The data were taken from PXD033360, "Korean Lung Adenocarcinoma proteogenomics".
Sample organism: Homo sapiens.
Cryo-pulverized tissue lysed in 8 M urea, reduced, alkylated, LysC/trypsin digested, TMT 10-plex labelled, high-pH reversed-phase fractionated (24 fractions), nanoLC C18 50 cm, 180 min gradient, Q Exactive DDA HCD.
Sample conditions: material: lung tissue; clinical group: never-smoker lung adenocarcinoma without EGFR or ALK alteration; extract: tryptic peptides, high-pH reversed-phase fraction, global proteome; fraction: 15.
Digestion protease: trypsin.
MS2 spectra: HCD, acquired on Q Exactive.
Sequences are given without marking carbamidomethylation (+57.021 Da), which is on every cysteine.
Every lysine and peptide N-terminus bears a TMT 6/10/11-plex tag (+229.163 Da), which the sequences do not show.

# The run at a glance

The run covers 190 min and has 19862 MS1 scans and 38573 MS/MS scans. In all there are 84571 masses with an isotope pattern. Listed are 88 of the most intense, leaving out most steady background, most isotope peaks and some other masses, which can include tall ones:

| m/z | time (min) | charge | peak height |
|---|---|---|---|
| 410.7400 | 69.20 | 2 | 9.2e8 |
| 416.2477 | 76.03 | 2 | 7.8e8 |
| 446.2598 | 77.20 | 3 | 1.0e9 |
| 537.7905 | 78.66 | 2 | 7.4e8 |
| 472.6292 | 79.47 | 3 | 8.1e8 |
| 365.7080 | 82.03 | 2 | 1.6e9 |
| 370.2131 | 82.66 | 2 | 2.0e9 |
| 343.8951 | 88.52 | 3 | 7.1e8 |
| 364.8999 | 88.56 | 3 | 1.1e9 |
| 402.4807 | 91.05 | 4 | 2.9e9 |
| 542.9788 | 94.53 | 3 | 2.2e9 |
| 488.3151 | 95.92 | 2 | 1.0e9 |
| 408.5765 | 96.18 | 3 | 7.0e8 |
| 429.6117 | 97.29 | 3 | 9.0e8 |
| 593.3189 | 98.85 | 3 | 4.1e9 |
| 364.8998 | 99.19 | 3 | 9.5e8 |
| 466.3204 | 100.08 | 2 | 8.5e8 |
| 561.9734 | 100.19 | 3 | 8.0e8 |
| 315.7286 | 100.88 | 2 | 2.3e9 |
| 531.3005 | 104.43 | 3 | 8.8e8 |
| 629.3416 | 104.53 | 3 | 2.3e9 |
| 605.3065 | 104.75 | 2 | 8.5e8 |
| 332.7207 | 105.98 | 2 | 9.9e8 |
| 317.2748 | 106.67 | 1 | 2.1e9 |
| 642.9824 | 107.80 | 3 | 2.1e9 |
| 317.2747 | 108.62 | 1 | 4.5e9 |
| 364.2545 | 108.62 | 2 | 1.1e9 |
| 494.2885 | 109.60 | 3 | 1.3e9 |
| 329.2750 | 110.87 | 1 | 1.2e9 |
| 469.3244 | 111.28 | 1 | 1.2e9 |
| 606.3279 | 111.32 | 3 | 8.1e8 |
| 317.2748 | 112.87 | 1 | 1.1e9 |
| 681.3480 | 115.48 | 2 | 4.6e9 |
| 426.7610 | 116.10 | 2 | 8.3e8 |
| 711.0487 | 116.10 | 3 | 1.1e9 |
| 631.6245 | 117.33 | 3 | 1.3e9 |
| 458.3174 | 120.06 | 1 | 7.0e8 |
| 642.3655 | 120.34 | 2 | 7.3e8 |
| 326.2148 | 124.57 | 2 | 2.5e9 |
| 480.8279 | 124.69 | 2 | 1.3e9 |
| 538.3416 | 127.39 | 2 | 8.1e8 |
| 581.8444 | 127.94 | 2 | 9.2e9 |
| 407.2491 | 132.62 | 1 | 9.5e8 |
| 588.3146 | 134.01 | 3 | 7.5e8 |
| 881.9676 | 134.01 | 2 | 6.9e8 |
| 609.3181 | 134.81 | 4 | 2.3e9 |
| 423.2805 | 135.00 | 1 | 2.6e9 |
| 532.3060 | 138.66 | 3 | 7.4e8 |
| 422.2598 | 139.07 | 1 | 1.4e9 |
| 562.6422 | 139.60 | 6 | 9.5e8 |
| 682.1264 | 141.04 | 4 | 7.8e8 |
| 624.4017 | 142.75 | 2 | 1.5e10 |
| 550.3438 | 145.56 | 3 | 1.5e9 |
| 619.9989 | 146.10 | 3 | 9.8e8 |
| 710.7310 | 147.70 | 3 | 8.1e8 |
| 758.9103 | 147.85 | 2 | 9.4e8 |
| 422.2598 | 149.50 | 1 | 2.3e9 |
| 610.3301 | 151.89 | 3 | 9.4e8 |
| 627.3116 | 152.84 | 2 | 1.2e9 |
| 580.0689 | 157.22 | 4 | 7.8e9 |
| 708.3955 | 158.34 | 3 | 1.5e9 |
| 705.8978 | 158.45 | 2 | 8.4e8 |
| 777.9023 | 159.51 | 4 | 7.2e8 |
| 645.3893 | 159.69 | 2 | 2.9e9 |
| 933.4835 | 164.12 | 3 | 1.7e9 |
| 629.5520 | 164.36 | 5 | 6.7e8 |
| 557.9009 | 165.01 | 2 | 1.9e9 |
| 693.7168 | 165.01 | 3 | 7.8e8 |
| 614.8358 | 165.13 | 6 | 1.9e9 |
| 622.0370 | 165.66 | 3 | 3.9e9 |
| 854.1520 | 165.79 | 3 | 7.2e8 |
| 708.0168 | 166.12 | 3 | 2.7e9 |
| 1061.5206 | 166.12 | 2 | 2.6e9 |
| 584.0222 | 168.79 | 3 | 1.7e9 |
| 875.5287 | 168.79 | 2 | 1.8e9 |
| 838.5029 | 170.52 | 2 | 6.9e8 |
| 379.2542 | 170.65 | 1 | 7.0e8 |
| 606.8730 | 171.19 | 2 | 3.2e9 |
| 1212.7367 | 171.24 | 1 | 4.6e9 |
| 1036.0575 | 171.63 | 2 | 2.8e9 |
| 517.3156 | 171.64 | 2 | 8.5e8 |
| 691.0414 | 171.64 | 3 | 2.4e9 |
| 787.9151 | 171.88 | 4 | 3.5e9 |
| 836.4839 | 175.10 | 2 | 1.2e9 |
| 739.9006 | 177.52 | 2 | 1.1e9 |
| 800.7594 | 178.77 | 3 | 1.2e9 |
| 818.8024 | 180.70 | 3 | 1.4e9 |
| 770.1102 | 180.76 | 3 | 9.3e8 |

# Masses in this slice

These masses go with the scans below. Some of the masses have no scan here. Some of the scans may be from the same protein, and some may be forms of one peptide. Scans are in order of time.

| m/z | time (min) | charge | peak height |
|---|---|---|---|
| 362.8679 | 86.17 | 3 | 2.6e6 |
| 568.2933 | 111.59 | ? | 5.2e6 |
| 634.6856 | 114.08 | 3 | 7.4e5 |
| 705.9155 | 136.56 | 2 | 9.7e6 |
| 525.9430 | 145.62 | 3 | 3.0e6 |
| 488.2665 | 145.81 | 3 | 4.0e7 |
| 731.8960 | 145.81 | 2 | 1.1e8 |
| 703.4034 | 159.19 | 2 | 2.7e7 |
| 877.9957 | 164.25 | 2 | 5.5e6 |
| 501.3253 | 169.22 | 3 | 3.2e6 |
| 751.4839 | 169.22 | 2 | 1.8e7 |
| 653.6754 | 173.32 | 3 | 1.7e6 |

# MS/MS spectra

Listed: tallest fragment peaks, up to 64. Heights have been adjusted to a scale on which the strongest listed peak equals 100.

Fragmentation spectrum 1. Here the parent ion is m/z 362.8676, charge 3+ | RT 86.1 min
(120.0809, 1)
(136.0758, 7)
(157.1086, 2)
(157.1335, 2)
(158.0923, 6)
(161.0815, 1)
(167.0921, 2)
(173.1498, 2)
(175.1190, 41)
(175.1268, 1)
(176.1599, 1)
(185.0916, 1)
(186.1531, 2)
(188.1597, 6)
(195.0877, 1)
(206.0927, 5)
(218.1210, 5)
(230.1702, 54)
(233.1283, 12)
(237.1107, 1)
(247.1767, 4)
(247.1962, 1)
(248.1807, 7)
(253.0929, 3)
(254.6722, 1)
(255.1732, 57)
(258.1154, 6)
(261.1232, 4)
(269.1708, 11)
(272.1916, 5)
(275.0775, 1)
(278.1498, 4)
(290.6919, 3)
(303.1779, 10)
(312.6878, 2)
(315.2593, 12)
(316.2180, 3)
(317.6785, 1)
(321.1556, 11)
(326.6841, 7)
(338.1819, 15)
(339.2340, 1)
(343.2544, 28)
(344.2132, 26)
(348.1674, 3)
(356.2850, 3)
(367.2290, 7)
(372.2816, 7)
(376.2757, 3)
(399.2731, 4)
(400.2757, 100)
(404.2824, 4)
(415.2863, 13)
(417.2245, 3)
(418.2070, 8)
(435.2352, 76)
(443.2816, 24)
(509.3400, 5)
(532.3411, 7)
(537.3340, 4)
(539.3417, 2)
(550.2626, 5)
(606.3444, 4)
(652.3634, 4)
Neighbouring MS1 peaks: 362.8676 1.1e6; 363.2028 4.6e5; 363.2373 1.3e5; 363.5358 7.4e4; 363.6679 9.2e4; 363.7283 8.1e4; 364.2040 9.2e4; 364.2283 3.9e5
Assignment: LGHDPYR (almost certain)
Source protein: Protein SON (SON, P18583)
Ions assigned: 136.0758 is Imm-Y, 157.1086 is y1-H2O, 158.0923 is y1-NH3, 161.0815 is y2-NH3(2+), 167.0921 is internal GH-CO, 175.1190 is y1, 195.0877 is internal GH, 218.1210 is y3(2+), 230.1702 is whole tag, 233.1283 is internal PY-CO, 253.0929 is internal HD, 261.1232 is internal PY, 269.1708 is b3(2+), 315.2593 is a1, 317.6785 is b4-H2O(2+), 321.1556 is y2-NH3, 326.6841 is b4(2+), 338.1819 is y2, 343.2544 is b1, 372.2816 is a2, 400.2757 is b2, 417.2245 is y3-H2O, 418.2070 is y3-NH3, 435.2352 is y3, 509.3400 is a3, 537.3340 is b3, 550.2626 is y4, 652.3634 is b4

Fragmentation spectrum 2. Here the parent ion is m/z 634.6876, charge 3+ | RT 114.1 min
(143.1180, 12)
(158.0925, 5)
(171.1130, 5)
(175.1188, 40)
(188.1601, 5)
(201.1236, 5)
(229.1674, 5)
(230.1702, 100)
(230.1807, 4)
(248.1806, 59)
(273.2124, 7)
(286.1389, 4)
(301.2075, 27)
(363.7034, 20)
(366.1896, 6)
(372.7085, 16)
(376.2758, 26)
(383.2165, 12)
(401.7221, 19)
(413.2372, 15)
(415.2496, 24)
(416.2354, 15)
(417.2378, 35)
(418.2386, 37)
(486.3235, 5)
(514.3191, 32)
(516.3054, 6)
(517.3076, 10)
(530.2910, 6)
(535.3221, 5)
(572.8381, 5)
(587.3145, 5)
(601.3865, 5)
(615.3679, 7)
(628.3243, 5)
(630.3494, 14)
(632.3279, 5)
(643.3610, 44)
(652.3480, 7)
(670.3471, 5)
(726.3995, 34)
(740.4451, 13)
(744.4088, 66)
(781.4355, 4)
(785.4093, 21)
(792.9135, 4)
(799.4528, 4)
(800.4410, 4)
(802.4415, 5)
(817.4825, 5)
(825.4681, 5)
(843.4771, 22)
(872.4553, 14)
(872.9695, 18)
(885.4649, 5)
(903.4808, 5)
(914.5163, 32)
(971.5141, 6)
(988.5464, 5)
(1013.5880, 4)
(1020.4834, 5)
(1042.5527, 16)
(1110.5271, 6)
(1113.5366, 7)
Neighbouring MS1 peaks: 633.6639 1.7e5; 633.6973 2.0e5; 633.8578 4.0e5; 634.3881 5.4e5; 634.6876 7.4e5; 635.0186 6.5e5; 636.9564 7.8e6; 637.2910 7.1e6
Assignment: ANVETVAVSPTICRR (almost certain)
Source protein: NADH dehydrogenase [ubiquinone] flavoprotein 1, mitochondrial (NDUFV1, P49821)
Ions assigned: 143.1180 is internal VA-CO, 158.0925 is y1-NH3, 171.1130 is internal VA, 175.1188 is y1, 201.1236 is internal TV, 230.1702 is whole tag, 273.2124 is a1, 286.1389 is internal SPT, 301.2075 is b1, 401.7221 is y6(2+), 415.2496 is b2, 486.3235 is a3, 514.3191 is b3, 530.2910 is y9(2+), 587.3145 is y4-NH3, 615.3679 is a4, 628.3243 is internal PTICR, 630.3494 is y11(2+), 643.3610 is b4, 726.3995 is b5-H2O, 744.4088 is b5, 785.4093 is y6-NH3, 792.9135 is y14-NH3(2+), 802.4415 is y6, 825.4681 is b6-H2O, 843.4771 is b6, 914.5163 is b7, 971.5141 is y8-NH3, 988.5464 is y8, 1013.5880 is b8, 1042.5527 is y9-NH3

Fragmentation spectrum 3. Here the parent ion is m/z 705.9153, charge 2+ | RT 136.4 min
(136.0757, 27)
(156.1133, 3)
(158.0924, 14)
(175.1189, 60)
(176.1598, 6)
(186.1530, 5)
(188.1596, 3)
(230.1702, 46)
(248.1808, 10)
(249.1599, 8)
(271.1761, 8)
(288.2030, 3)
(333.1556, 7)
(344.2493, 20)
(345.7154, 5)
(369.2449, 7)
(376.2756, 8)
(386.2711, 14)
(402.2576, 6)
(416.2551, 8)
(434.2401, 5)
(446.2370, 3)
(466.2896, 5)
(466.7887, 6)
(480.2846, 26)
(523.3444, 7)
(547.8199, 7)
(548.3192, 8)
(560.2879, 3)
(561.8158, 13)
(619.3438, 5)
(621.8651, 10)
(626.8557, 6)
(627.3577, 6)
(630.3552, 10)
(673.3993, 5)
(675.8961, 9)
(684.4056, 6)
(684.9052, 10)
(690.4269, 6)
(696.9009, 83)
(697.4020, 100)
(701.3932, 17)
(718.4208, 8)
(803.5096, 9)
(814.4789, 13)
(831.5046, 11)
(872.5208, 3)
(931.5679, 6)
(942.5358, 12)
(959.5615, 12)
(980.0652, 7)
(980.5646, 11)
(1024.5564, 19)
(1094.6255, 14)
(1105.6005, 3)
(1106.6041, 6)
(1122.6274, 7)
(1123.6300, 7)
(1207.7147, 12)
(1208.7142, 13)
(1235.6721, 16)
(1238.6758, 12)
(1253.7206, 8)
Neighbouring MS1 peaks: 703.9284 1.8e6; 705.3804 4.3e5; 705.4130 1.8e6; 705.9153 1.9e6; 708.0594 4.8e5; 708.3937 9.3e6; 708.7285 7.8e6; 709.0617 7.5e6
Assignment: RFNALQYLR picked at isotope +1 (almost certain)
Source protein: Lumican (LUM, P51884)
Ions assigned: 136.0757 is Imm-Y, 158.0924 is y1-NH3, 175.1189 is y1, 230.1702 is whole tag, 271.1761 is y2-NH3, 288.2030 is y2, 333.1556 is internal FNA, 386.2711 is b1, 416.2551 is b5(2+), 434.2401 is y3-NH3, 446.2370 is internal FNAL, 480.2846 is b6(2+), 561.8158 is b7(2+), 630.3552 is b3-NH3, 690.4269 is a4, 696.9009 is prec-NH3(2+), 697.4020 is prec-NH3(2+) 13C, 701.3932 is b4-NH3, 718.4208 is b4, 803.5096 is a5, 814.4789 is b5-NH3, 831.5046 is b5, 931.5679 is a6, 942.5358 is b6-NH3, 959.5615 is b6, 1024.5564 is y8, 1094.6255 is a7, 1105.6005 is b7-NH3, 1106.6041 is b7-NH3 13C, 1122.6274 is b7, 1123.6300 is b7 13C

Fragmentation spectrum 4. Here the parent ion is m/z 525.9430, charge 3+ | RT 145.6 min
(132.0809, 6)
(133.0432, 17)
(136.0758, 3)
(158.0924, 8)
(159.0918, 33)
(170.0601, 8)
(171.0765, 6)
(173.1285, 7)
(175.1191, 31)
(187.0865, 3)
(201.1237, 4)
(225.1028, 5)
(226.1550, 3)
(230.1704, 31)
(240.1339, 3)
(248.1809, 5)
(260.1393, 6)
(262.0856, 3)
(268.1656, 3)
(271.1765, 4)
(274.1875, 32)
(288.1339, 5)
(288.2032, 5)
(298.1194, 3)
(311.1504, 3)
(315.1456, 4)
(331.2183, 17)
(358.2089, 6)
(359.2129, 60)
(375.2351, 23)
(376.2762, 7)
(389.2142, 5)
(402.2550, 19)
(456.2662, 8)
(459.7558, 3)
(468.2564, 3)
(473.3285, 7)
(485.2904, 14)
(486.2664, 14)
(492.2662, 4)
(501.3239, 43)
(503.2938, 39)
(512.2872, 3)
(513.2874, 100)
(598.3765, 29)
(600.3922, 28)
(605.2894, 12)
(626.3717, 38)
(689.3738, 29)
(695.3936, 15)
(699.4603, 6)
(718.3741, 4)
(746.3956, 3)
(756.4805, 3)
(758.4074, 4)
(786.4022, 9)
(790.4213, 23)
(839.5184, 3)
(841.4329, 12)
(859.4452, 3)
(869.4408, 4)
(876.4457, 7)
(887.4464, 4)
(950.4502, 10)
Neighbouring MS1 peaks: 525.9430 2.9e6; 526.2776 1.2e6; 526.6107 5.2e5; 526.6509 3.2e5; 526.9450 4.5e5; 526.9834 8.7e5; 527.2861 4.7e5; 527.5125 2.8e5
Assignment: EPGLCTWQSLR (almost certain)
Source protein: Metalloproteinase inhibitor 1 (TIMP1, P01033)
Ions assigned: 133.0432 is Imm-C(cam), 158.0924 is y1-NH3, 159.0918 is Imm-W, 173.1285 is internal SL-CO, 175.1191 is y1, 201.1237 is internal SL, 230.1704 is whole tag, 260.1393 is internal TW-CO, 262.0856 is internal CT, 268.1656 is internal PGL, 271.1765 is y2-NH3, 288.1339 is internal TW, 288.2032 is y2, 315.1456 is internal WQ, 331.2183 is a1, 358.2089 is y3-NH3, 359.2129 is b1, 375.2351 is y3, 456.2662 is b2, 485.2904 is a3, 486.2664 is y4-NH3, 503.2938 is y4, 513.2874 is b3, 598.3765 is a4, 626.3717 is b4, 689.3738 is y5, 758.4074 is a5, 786.4022 is b5, 790.4213 is y6, 869.4408 is b6-H2O, 887.4464 is b6, 950.4502 is y7

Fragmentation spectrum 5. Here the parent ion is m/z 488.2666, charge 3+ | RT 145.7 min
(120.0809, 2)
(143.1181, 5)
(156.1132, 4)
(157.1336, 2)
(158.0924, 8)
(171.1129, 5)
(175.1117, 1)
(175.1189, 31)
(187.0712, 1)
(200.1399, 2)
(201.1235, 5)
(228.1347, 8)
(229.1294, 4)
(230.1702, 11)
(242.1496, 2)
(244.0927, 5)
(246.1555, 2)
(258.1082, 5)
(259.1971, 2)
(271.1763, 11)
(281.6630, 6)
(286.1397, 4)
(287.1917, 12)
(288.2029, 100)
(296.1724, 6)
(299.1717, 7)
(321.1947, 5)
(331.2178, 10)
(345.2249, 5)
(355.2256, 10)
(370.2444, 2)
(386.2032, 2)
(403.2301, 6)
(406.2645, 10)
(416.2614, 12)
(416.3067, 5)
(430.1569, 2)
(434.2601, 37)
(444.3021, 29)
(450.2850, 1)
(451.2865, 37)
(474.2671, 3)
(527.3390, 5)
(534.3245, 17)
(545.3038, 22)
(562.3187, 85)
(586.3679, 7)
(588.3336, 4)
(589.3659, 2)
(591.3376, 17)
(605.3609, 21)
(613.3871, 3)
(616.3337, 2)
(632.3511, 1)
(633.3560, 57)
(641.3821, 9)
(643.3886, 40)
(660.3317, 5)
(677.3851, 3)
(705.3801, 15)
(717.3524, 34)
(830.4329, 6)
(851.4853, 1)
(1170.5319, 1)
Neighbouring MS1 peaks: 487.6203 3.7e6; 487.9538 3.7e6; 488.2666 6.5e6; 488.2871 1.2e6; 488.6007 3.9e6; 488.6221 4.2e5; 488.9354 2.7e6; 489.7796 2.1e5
Assignment: GFQALGDAADIR (almost certain)
Source protein: Metalloproteinase inhibitor 1 (TIMP1, P01033)
Ions assigned: 120.0809 is Imm-F, 143.1181 is internal LG-CO, 158.0924 is y1-NH3, 171.1129 is internal LG, 175.1189 is y1, 187.0712 is internal DA, 230.1702 is whole tag, 242.1496 is internal ALG, 244.0927 is internal GDA, 258.1082 is internal DAA, 259.1971 is a1, 271.1763 is y2-NH3, 286.1397 is internal LGD, 287.1917 is b1, 288.2029 is y2, 386.2032 is y3-NH3, 403.2301 is y3, 406.2645 is a2, 434.2601 is b2, 474.2671 is y4, 534.3245 is a3, 545.3038 is y5, 562.3187 is b3, 605.3609 is a4, 616.3337 is b4-NH3, 633.3560 is b4, 660.3317 is y6, 717.3524 is y7, 830.4329 is y8
Probably co-isolated: TLM[Oxidation]NLGGLAVAR (3+), giving 246.1555 is y2, 345.2249 is y3, 416.2614 is y4, 444.3021 is b2, 586.3679 is y6, 591.3376 is b3, 643.3886 is y7, 705.3801 is b4

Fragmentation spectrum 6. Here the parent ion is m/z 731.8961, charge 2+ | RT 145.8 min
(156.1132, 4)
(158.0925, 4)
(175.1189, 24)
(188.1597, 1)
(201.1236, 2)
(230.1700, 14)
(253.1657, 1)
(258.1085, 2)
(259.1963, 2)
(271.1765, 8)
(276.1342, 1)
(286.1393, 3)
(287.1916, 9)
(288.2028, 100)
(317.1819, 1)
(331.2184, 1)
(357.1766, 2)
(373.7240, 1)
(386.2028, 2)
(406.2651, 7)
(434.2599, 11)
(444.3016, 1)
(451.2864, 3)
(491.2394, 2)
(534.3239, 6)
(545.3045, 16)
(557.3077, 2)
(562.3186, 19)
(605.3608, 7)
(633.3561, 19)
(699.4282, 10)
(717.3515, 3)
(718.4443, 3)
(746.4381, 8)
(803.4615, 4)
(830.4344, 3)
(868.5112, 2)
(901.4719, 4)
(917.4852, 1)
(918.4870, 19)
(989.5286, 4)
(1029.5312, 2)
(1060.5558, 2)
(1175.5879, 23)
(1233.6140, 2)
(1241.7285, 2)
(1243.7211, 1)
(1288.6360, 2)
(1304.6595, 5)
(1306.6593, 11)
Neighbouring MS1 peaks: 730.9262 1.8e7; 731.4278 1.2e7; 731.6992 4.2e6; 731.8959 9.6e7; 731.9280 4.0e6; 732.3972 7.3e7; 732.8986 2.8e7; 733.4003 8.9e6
Same neutral mass as scan 5, in a different charge state and at about the same time. Shared peaks include scan 5's b2, b3, b4, y1, y2, y5, y7 and y8.
Assignment: GFQALGDAADIR (almost certain)
Source protein: Metalloproteinase inhibitor 1 (TIMP1, P01033)
Ions assigned: 158.0925 is y1-NH3, 175.1189 is y1, 230.1700 is whole tag, 258.1085 is internal DAA, 259.1963 is a1, 271.1765 is y2-NH3, 276.1342 is internal FQ, 286.1393 is internal LGD, 287.1916 is b1, 288.2028 is y2, 357.1766 is internal ALGD, 386.2028 is y3-NH3, 406.2651 is a2, 434.2599 is b2, 534.3239 is a3, 545.3045 is y5, 562.3186 is b3, 605.3608 is a4, 633.3561 is b4, 717.3515 is y7, 718.4443 is a5, 746.4381 is b5, 803.4615 is b6, 830.4344 is y8, 901.4719 is y9, 918.4870 is b7, 989.5286 is b8, 1029.5312 is y10, 1060.5558 is b9, 1175.5879 is b10

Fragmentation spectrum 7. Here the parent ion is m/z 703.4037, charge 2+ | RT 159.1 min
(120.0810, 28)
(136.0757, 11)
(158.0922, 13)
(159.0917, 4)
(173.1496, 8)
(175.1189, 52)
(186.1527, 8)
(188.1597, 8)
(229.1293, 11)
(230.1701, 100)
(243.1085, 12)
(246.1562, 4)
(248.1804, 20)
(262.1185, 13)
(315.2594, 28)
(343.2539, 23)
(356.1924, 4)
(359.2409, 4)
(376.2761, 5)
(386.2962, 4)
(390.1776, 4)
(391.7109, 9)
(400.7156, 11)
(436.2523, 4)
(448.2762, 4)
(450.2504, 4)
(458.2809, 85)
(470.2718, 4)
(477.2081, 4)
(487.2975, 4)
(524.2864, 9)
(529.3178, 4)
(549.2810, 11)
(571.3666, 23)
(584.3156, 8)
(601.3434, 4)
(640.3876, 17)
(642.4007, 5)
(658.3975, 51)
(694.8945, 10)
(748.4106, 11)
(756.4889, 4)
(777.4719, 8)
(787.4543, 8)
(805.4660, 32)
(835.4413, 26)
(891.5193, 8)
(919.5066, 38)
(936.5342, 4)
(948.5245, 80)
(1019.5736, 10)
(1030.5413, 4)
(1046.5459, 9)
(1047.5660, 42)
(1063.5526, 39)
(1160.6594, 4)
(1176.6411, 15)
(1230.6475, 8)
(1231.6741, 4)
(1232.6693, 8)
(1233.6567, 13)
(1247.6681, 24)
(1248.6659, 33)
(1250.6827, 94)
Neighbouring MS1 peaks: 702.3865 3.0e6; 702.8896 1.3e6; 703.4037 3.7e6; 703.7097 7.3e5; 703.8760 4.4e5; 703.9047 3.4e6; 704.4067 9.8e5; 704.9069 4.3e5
Assignment: LDLSFNQIAR (almost certain)
Source protein: Lumican (LUM, P51884)
Ions assigned: 120.0810 is Imm-F, 158.0922 is y1-NH3, 175.1189 is y1, 229.1293 is y2-NH3, 230.1701 is whole tag, 243.1085 is internal NQ, 246.1562 is y2, 262.1185 is internal FN, 315.2594 is a1, 343.2539 is b1, 356.1924 is internal NQI, 359.2409 is y3, 390.1776 is internal FNQ, 458.2809 is b2, 470.2718 is y4-NH3, 477.2081 is internal SFNQ, 487.2975 is y4, 571.3666 is b3, 584.3156 is y5-NH3, 601.3434 is y5, 640.3876 is b4-H2O, 658.3975 is b4, 694.8945 is prec-NH3(2+), 748.4106 is y6, 777.4719 is a5, 787.4543 is b5-H2O, 805.4660 is b5, 835.4413 is y7, 891.5193 is a6, 919.5066 is b6, 948.5245 is y8, 1019.5736 is a7, 1030.5413 is b7-NH3, 1047.5660 is b7, 1063.5526 is y9, 1160.6594 is b8

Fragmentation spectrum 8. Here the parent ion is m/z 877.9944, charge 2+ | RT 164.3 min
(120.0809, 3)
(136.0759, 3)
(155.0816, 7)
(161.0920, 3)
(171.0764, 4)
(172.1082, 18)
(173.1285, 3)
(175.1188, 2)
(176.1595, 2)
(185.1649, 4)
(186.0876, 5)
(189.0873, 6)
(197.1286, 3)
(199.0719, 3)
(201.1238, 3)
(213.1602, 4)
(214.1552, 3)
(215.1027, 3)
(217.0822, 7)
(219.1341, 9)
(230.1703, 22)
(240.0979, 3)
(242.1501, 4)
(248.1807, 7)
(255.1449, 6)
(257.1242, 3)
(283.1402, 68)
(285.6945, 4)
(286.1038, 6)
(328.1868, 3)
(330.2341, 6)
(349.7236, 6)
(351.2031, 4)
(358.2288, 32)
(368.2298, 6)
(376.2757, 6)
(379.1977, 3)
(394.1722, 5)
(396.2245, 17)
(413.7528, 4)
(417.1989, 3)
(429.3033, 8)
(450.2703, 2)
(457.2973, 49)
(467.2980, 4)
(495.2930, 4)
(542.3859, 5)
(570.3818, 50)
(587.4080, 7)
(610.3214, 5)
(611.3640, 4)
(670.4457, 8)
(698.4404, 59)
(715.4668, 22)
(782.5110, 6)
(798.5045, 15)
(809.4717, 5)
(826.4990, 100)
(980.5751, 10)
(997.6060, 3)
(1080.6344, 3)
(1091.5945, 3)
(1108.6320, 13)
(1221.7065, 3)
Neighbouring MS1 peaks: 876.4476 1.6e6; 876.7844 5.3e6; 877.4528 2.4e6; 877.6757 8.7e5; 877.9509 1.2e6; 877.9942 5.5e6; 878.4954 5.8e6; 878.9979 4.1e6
Assignment: QVLQQPGQLVDTSL (almost certain)
Source protein: Ankyrin repeat and SAM domain-containing protein 4B (ANKS4B, Q8N8V4)
Ions assigned: 155.0816 is internal PG, 161.0920 is internal TS-CO, 171.0764 is internal TS-H2O, 185.1649 is internal VL-CO, 186.0876 is internal GQ, 189.0873 is internal TS, 199.0719 is internal DT-H2O, 201.1238 is y2-H2O, 213.1602 is internal VL, 214.1552 is internal LQ-CO, 215.1027 is internal VD, 217.0822 is internal DT, 219.1341 is y2, 230.1703 is whole tag, 242.1501 is internal LQ, 257.1242 is internal QQ, 283.1402 is internal QPG, 328.1868 is internal LVD, 330.2341 is a1, 358.2288 is b1, 396.2245 is internal PGQL, 417.1989 is y4-H2O, 429.3033 is a2, 457.2973 is b2, 495.2930 is internal PGQLV, 542.3859 is a3, 570.3818 is b3, 610.3214 is internal PGQLVD, 670.4457 is a4, 698.4404 is b4, 798.5045 is a5, 809.4717 is b5-NH3, 826.4990 is b5, 980.5751 is b7, 1080.6344 is a8, 1108.6320 is b8, 1221.7065 is b9

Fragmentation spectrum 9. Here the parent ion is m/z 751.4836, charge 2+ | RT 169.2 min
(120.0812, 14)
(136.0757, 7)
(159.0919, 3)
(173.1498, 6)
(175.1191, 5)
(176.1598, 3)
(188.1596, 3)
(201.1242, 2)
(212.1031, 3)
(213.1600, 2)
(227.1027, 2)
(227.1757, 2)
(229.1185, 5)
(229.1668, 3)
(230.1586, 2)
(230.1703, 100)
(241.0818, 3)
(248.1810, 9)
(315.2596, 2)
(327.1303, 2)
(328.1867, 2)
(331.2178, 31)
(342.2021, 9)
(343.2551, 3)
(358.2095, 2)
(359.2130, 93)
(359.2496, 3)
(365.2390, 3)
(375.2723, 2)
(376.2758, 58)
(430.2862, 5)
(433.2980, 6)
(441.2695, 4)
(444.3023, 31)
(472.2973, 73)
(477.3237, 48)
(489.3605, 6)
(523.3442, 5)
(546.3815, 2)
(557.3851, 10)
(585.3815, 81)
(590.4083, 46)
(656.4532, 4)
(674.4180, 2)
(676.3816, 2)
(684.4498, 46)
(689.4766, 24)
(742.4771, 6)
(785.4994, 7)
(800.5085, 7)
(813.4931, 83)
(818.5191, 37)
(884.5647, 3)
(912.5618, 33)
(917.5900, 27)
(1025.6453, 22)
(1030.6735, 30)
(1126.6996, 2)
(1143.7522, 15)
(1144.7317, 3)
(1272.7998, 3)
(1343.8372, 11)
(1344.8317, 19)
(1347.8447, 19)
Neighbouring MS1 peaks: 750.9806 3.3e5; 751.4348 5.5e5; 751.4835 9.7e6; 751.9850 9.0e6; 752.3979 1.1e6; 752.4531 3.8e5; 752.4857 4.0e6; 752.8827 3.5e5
Assignment: EILVEVLTK (almost certain)
Source protein: Unconventional myosin-IXb (MYO9B, Q13459)
Ions assigned: 201.1242 is internal VE-CO, 213.1600 is internal LV, 227.1757 is internal IL, 229.1185 is internal VE, 230.1703 is whole tag, 328.1867 is internal VEV, 331.2178 is a1, 342.2021 is internal LVE, 359.2130 is b1, 359.2496 is y1-NH3, 376.2758 is y1, 441.2695 is internal LVEV, 444.3023 is a2, 472.2973 is b2, 477.3237 is y2, 557.3851 is a3, 585.3815 is b3, 590.4083 is y3, 656.4532 is a4, 684.4498 is b4, 689.4766 is y4, 742.4771 is prec-H2O(2+), 785.4994 is a5, 800.5085 is y5-H2O, 813.4931 is b5, 818.5191 is y5, 884.5647 is a6, 912.5618 is b6, 917.5900 is y6, 1025.6453 is b7, 1030.6735 is y7, 1126.6996 is b8, 1143.7522 is y8

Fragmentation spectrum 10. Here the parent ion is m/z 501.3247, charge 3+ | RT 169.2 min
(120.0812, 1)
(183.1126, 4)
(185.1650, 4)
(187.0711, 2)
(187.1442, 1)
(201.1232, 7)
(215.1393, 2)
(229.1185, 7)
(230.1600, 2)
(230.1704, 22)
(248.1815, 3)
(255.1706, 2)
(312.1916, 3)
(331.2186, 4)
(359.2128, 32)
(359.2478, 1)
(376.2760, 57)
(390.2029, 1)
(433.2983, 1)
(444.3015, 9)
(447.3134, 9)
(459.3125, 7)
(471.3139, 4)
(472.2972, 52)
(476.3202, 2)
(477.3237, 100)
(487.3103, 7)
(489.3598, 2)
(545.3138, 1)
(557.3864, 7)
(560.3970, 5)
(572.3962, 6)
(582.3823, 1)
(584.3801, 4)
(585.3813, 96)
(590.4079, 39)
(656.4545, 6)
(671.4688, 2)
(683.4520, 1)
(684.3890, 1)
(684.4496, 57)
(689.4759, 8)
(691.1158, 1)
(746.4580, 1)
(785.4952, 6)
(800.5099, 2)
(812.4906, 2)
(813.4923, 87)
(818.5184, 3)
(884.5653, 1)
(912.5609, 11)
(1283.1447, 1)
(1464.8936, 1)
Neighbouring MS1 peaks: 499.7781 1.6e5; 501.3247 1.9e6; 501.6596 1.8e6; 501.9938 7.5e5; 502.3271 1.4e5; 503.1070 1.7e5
Same neutral mass as scan 9, in a different charge state and at about the same time. Recurring here: scan 9's b4, b5, b6, y1, y2, y3, y4 and y5.
Assignment: EILVEVLTK (almost certain)
Source protein: Unconventional myosin-IXb (MYO9B, Q13459)
Ions assigned: 187.1442 is internal LT-CO, 201.1232 is internal VE-CO, 215.1393 is internal LT, 229.1185 is internal VE, 230.1600 is y2-H2O(2+), 230.1704 is whole tag, 331.2186 is a1, 359.2128 is b1, 359.2478 is y1-NH3, 376.2760 is y1, 444.3015 is a2, 459.3125 is y2-H2O, 472.2972 is b2, 477.3237 is y2, 557.3864 is a3, 572.3962 is y3-H2O, 585.3813 is b3, 590.4079 is y3, 656.4545 is a4, 671.4688 is y4-H2O, 684.4496 is b4, 689.4759 is y4, 785.4952 is a5, 800.5099 is y5-H2O, 813.4923 is b5, 818.5184 is y5, 884.5653 is a6, 912.5609 is b6

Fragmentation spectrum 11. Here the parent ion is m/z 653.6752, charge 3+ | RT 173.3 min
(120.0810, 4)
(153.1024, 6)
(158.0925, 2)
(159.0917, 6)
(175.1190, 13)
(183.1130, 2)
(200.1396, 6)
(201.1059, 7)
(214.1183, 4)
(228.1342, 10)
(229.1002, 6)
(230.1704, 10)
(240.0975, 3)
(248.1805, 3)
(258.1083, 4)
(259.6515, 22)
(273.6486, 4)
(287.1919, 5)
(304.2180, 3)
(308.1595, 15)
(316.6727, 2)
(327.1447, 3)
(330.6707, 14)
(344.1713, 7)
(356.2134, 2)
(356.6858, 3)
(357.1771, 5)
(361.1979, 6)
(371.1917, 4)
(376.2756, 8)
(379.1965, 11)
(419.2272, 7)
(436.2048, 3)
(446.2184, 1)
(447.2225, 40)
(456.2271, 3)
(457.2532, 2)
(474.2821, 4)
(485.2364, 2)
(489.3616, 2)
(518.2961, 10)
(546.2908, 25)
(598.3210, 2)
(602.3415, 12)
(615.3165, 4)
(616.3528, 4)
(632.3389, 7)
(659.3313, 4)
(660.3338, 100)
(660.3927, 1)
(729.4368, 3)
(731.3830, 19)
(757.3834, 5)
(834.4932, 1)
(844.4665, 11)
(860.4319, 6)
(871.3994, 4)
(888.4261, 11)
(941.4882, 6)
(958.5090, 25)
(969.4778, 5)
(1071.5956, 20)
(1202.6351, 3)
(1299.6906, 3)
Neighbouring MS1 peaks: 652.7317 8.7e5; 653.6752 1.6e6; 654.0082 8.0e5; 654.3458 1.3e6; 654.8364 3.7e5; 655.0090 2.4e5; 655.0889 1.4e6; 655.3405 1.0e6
Assignment: GCVNPMINIEQLWR (almost certain)
Source protein: Cleavage stimulation factor subunit 3 (CSTF3, Q12996)
Ions assigned: 158.0925 is y1-NH3, 159.0917 is Imm-W, 175.1190 is y1, 200.1396 is internal IN-CO, 201.1059 is internal PM-CO, 214.1183 is internal VN, 228.1342 is internal IN, 229.1002 is internal PM, 230.1704 is whole tag, 240.0975 is internal EQ-H2O, 258.1083 is internal EQ, 287.1919 is b1, 344.1713 is y2-NH3, 357.1771 is internal NIE, 361.1979 is y2, 371.1917 is internal IEQ, 419.2272 is a2, 447.2225 is b2, 456.2271 is internal NPMI, 457.2532 is y3-NH3, 474.2821 is y3, 485.2364 is internal NIEQ, 518.2961 is a3, 546.2908 is b3, 602.3415 is y4, 632.3389 is a4, 660.3338 is b4, 731.3830 is y5, 757.3834 is b5, 844.4665 is y6, 860.4319 is a6, 871.3994 is b6-NH3, 888.4261 is b6, 941.4882 is y7-NH3, 958.5090 is y7, 1071.5956 is y8, 1202.6351 is y9, 1299.6906 is y10

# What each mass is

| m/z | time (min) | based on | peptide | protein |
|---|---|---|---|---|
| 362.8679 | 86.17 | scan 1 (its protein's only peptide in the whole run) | LGHDPYR | SON (rests on one peptide) |
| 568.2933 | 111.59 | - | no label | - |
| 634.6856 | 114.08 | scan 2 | ANVETVAVSPTICRR | NDUFV1 |
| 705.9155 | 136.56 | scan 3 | RFNALQYLR picked at isotope +1 | LUM |
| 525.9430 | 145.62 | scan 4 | EPGLCTWQSLR | TIMP1 |
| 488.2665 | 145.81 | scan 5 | GFQALGDAADIR | TIMP1 |
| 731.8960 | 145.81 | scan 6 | GFQALGDAADIR | TIMP1 |
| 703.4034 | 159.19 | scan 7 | LDLSFNQIAR | LUM |
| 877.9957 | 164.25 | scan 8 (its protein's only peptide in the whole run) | QVLQQPGQLVDTSL | ANKS4B (rests on one peptide) |
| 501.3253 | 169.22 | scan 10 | EILVEVLTK | MYO9B |
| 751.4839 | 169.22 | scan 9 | EILVEVLTK | MYO9B |
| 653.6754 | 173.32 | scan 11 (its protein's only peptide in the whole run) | GCVNPMINIEQLWR | CSTF3 (rests on one peptide) |

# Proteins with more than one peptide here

- Scans 3 and 7: 2 peptides of Lumican (LUM, P51884). These scans cover residues 189-198 and 227-235 of its 338 residues.
- Scans 4, 5 and 6: 2 peptides of Metalloproteinase inhibitor 1 (TIMP1, P01033). These scans cover residues 71-82 and 193-203 of its 207 residues.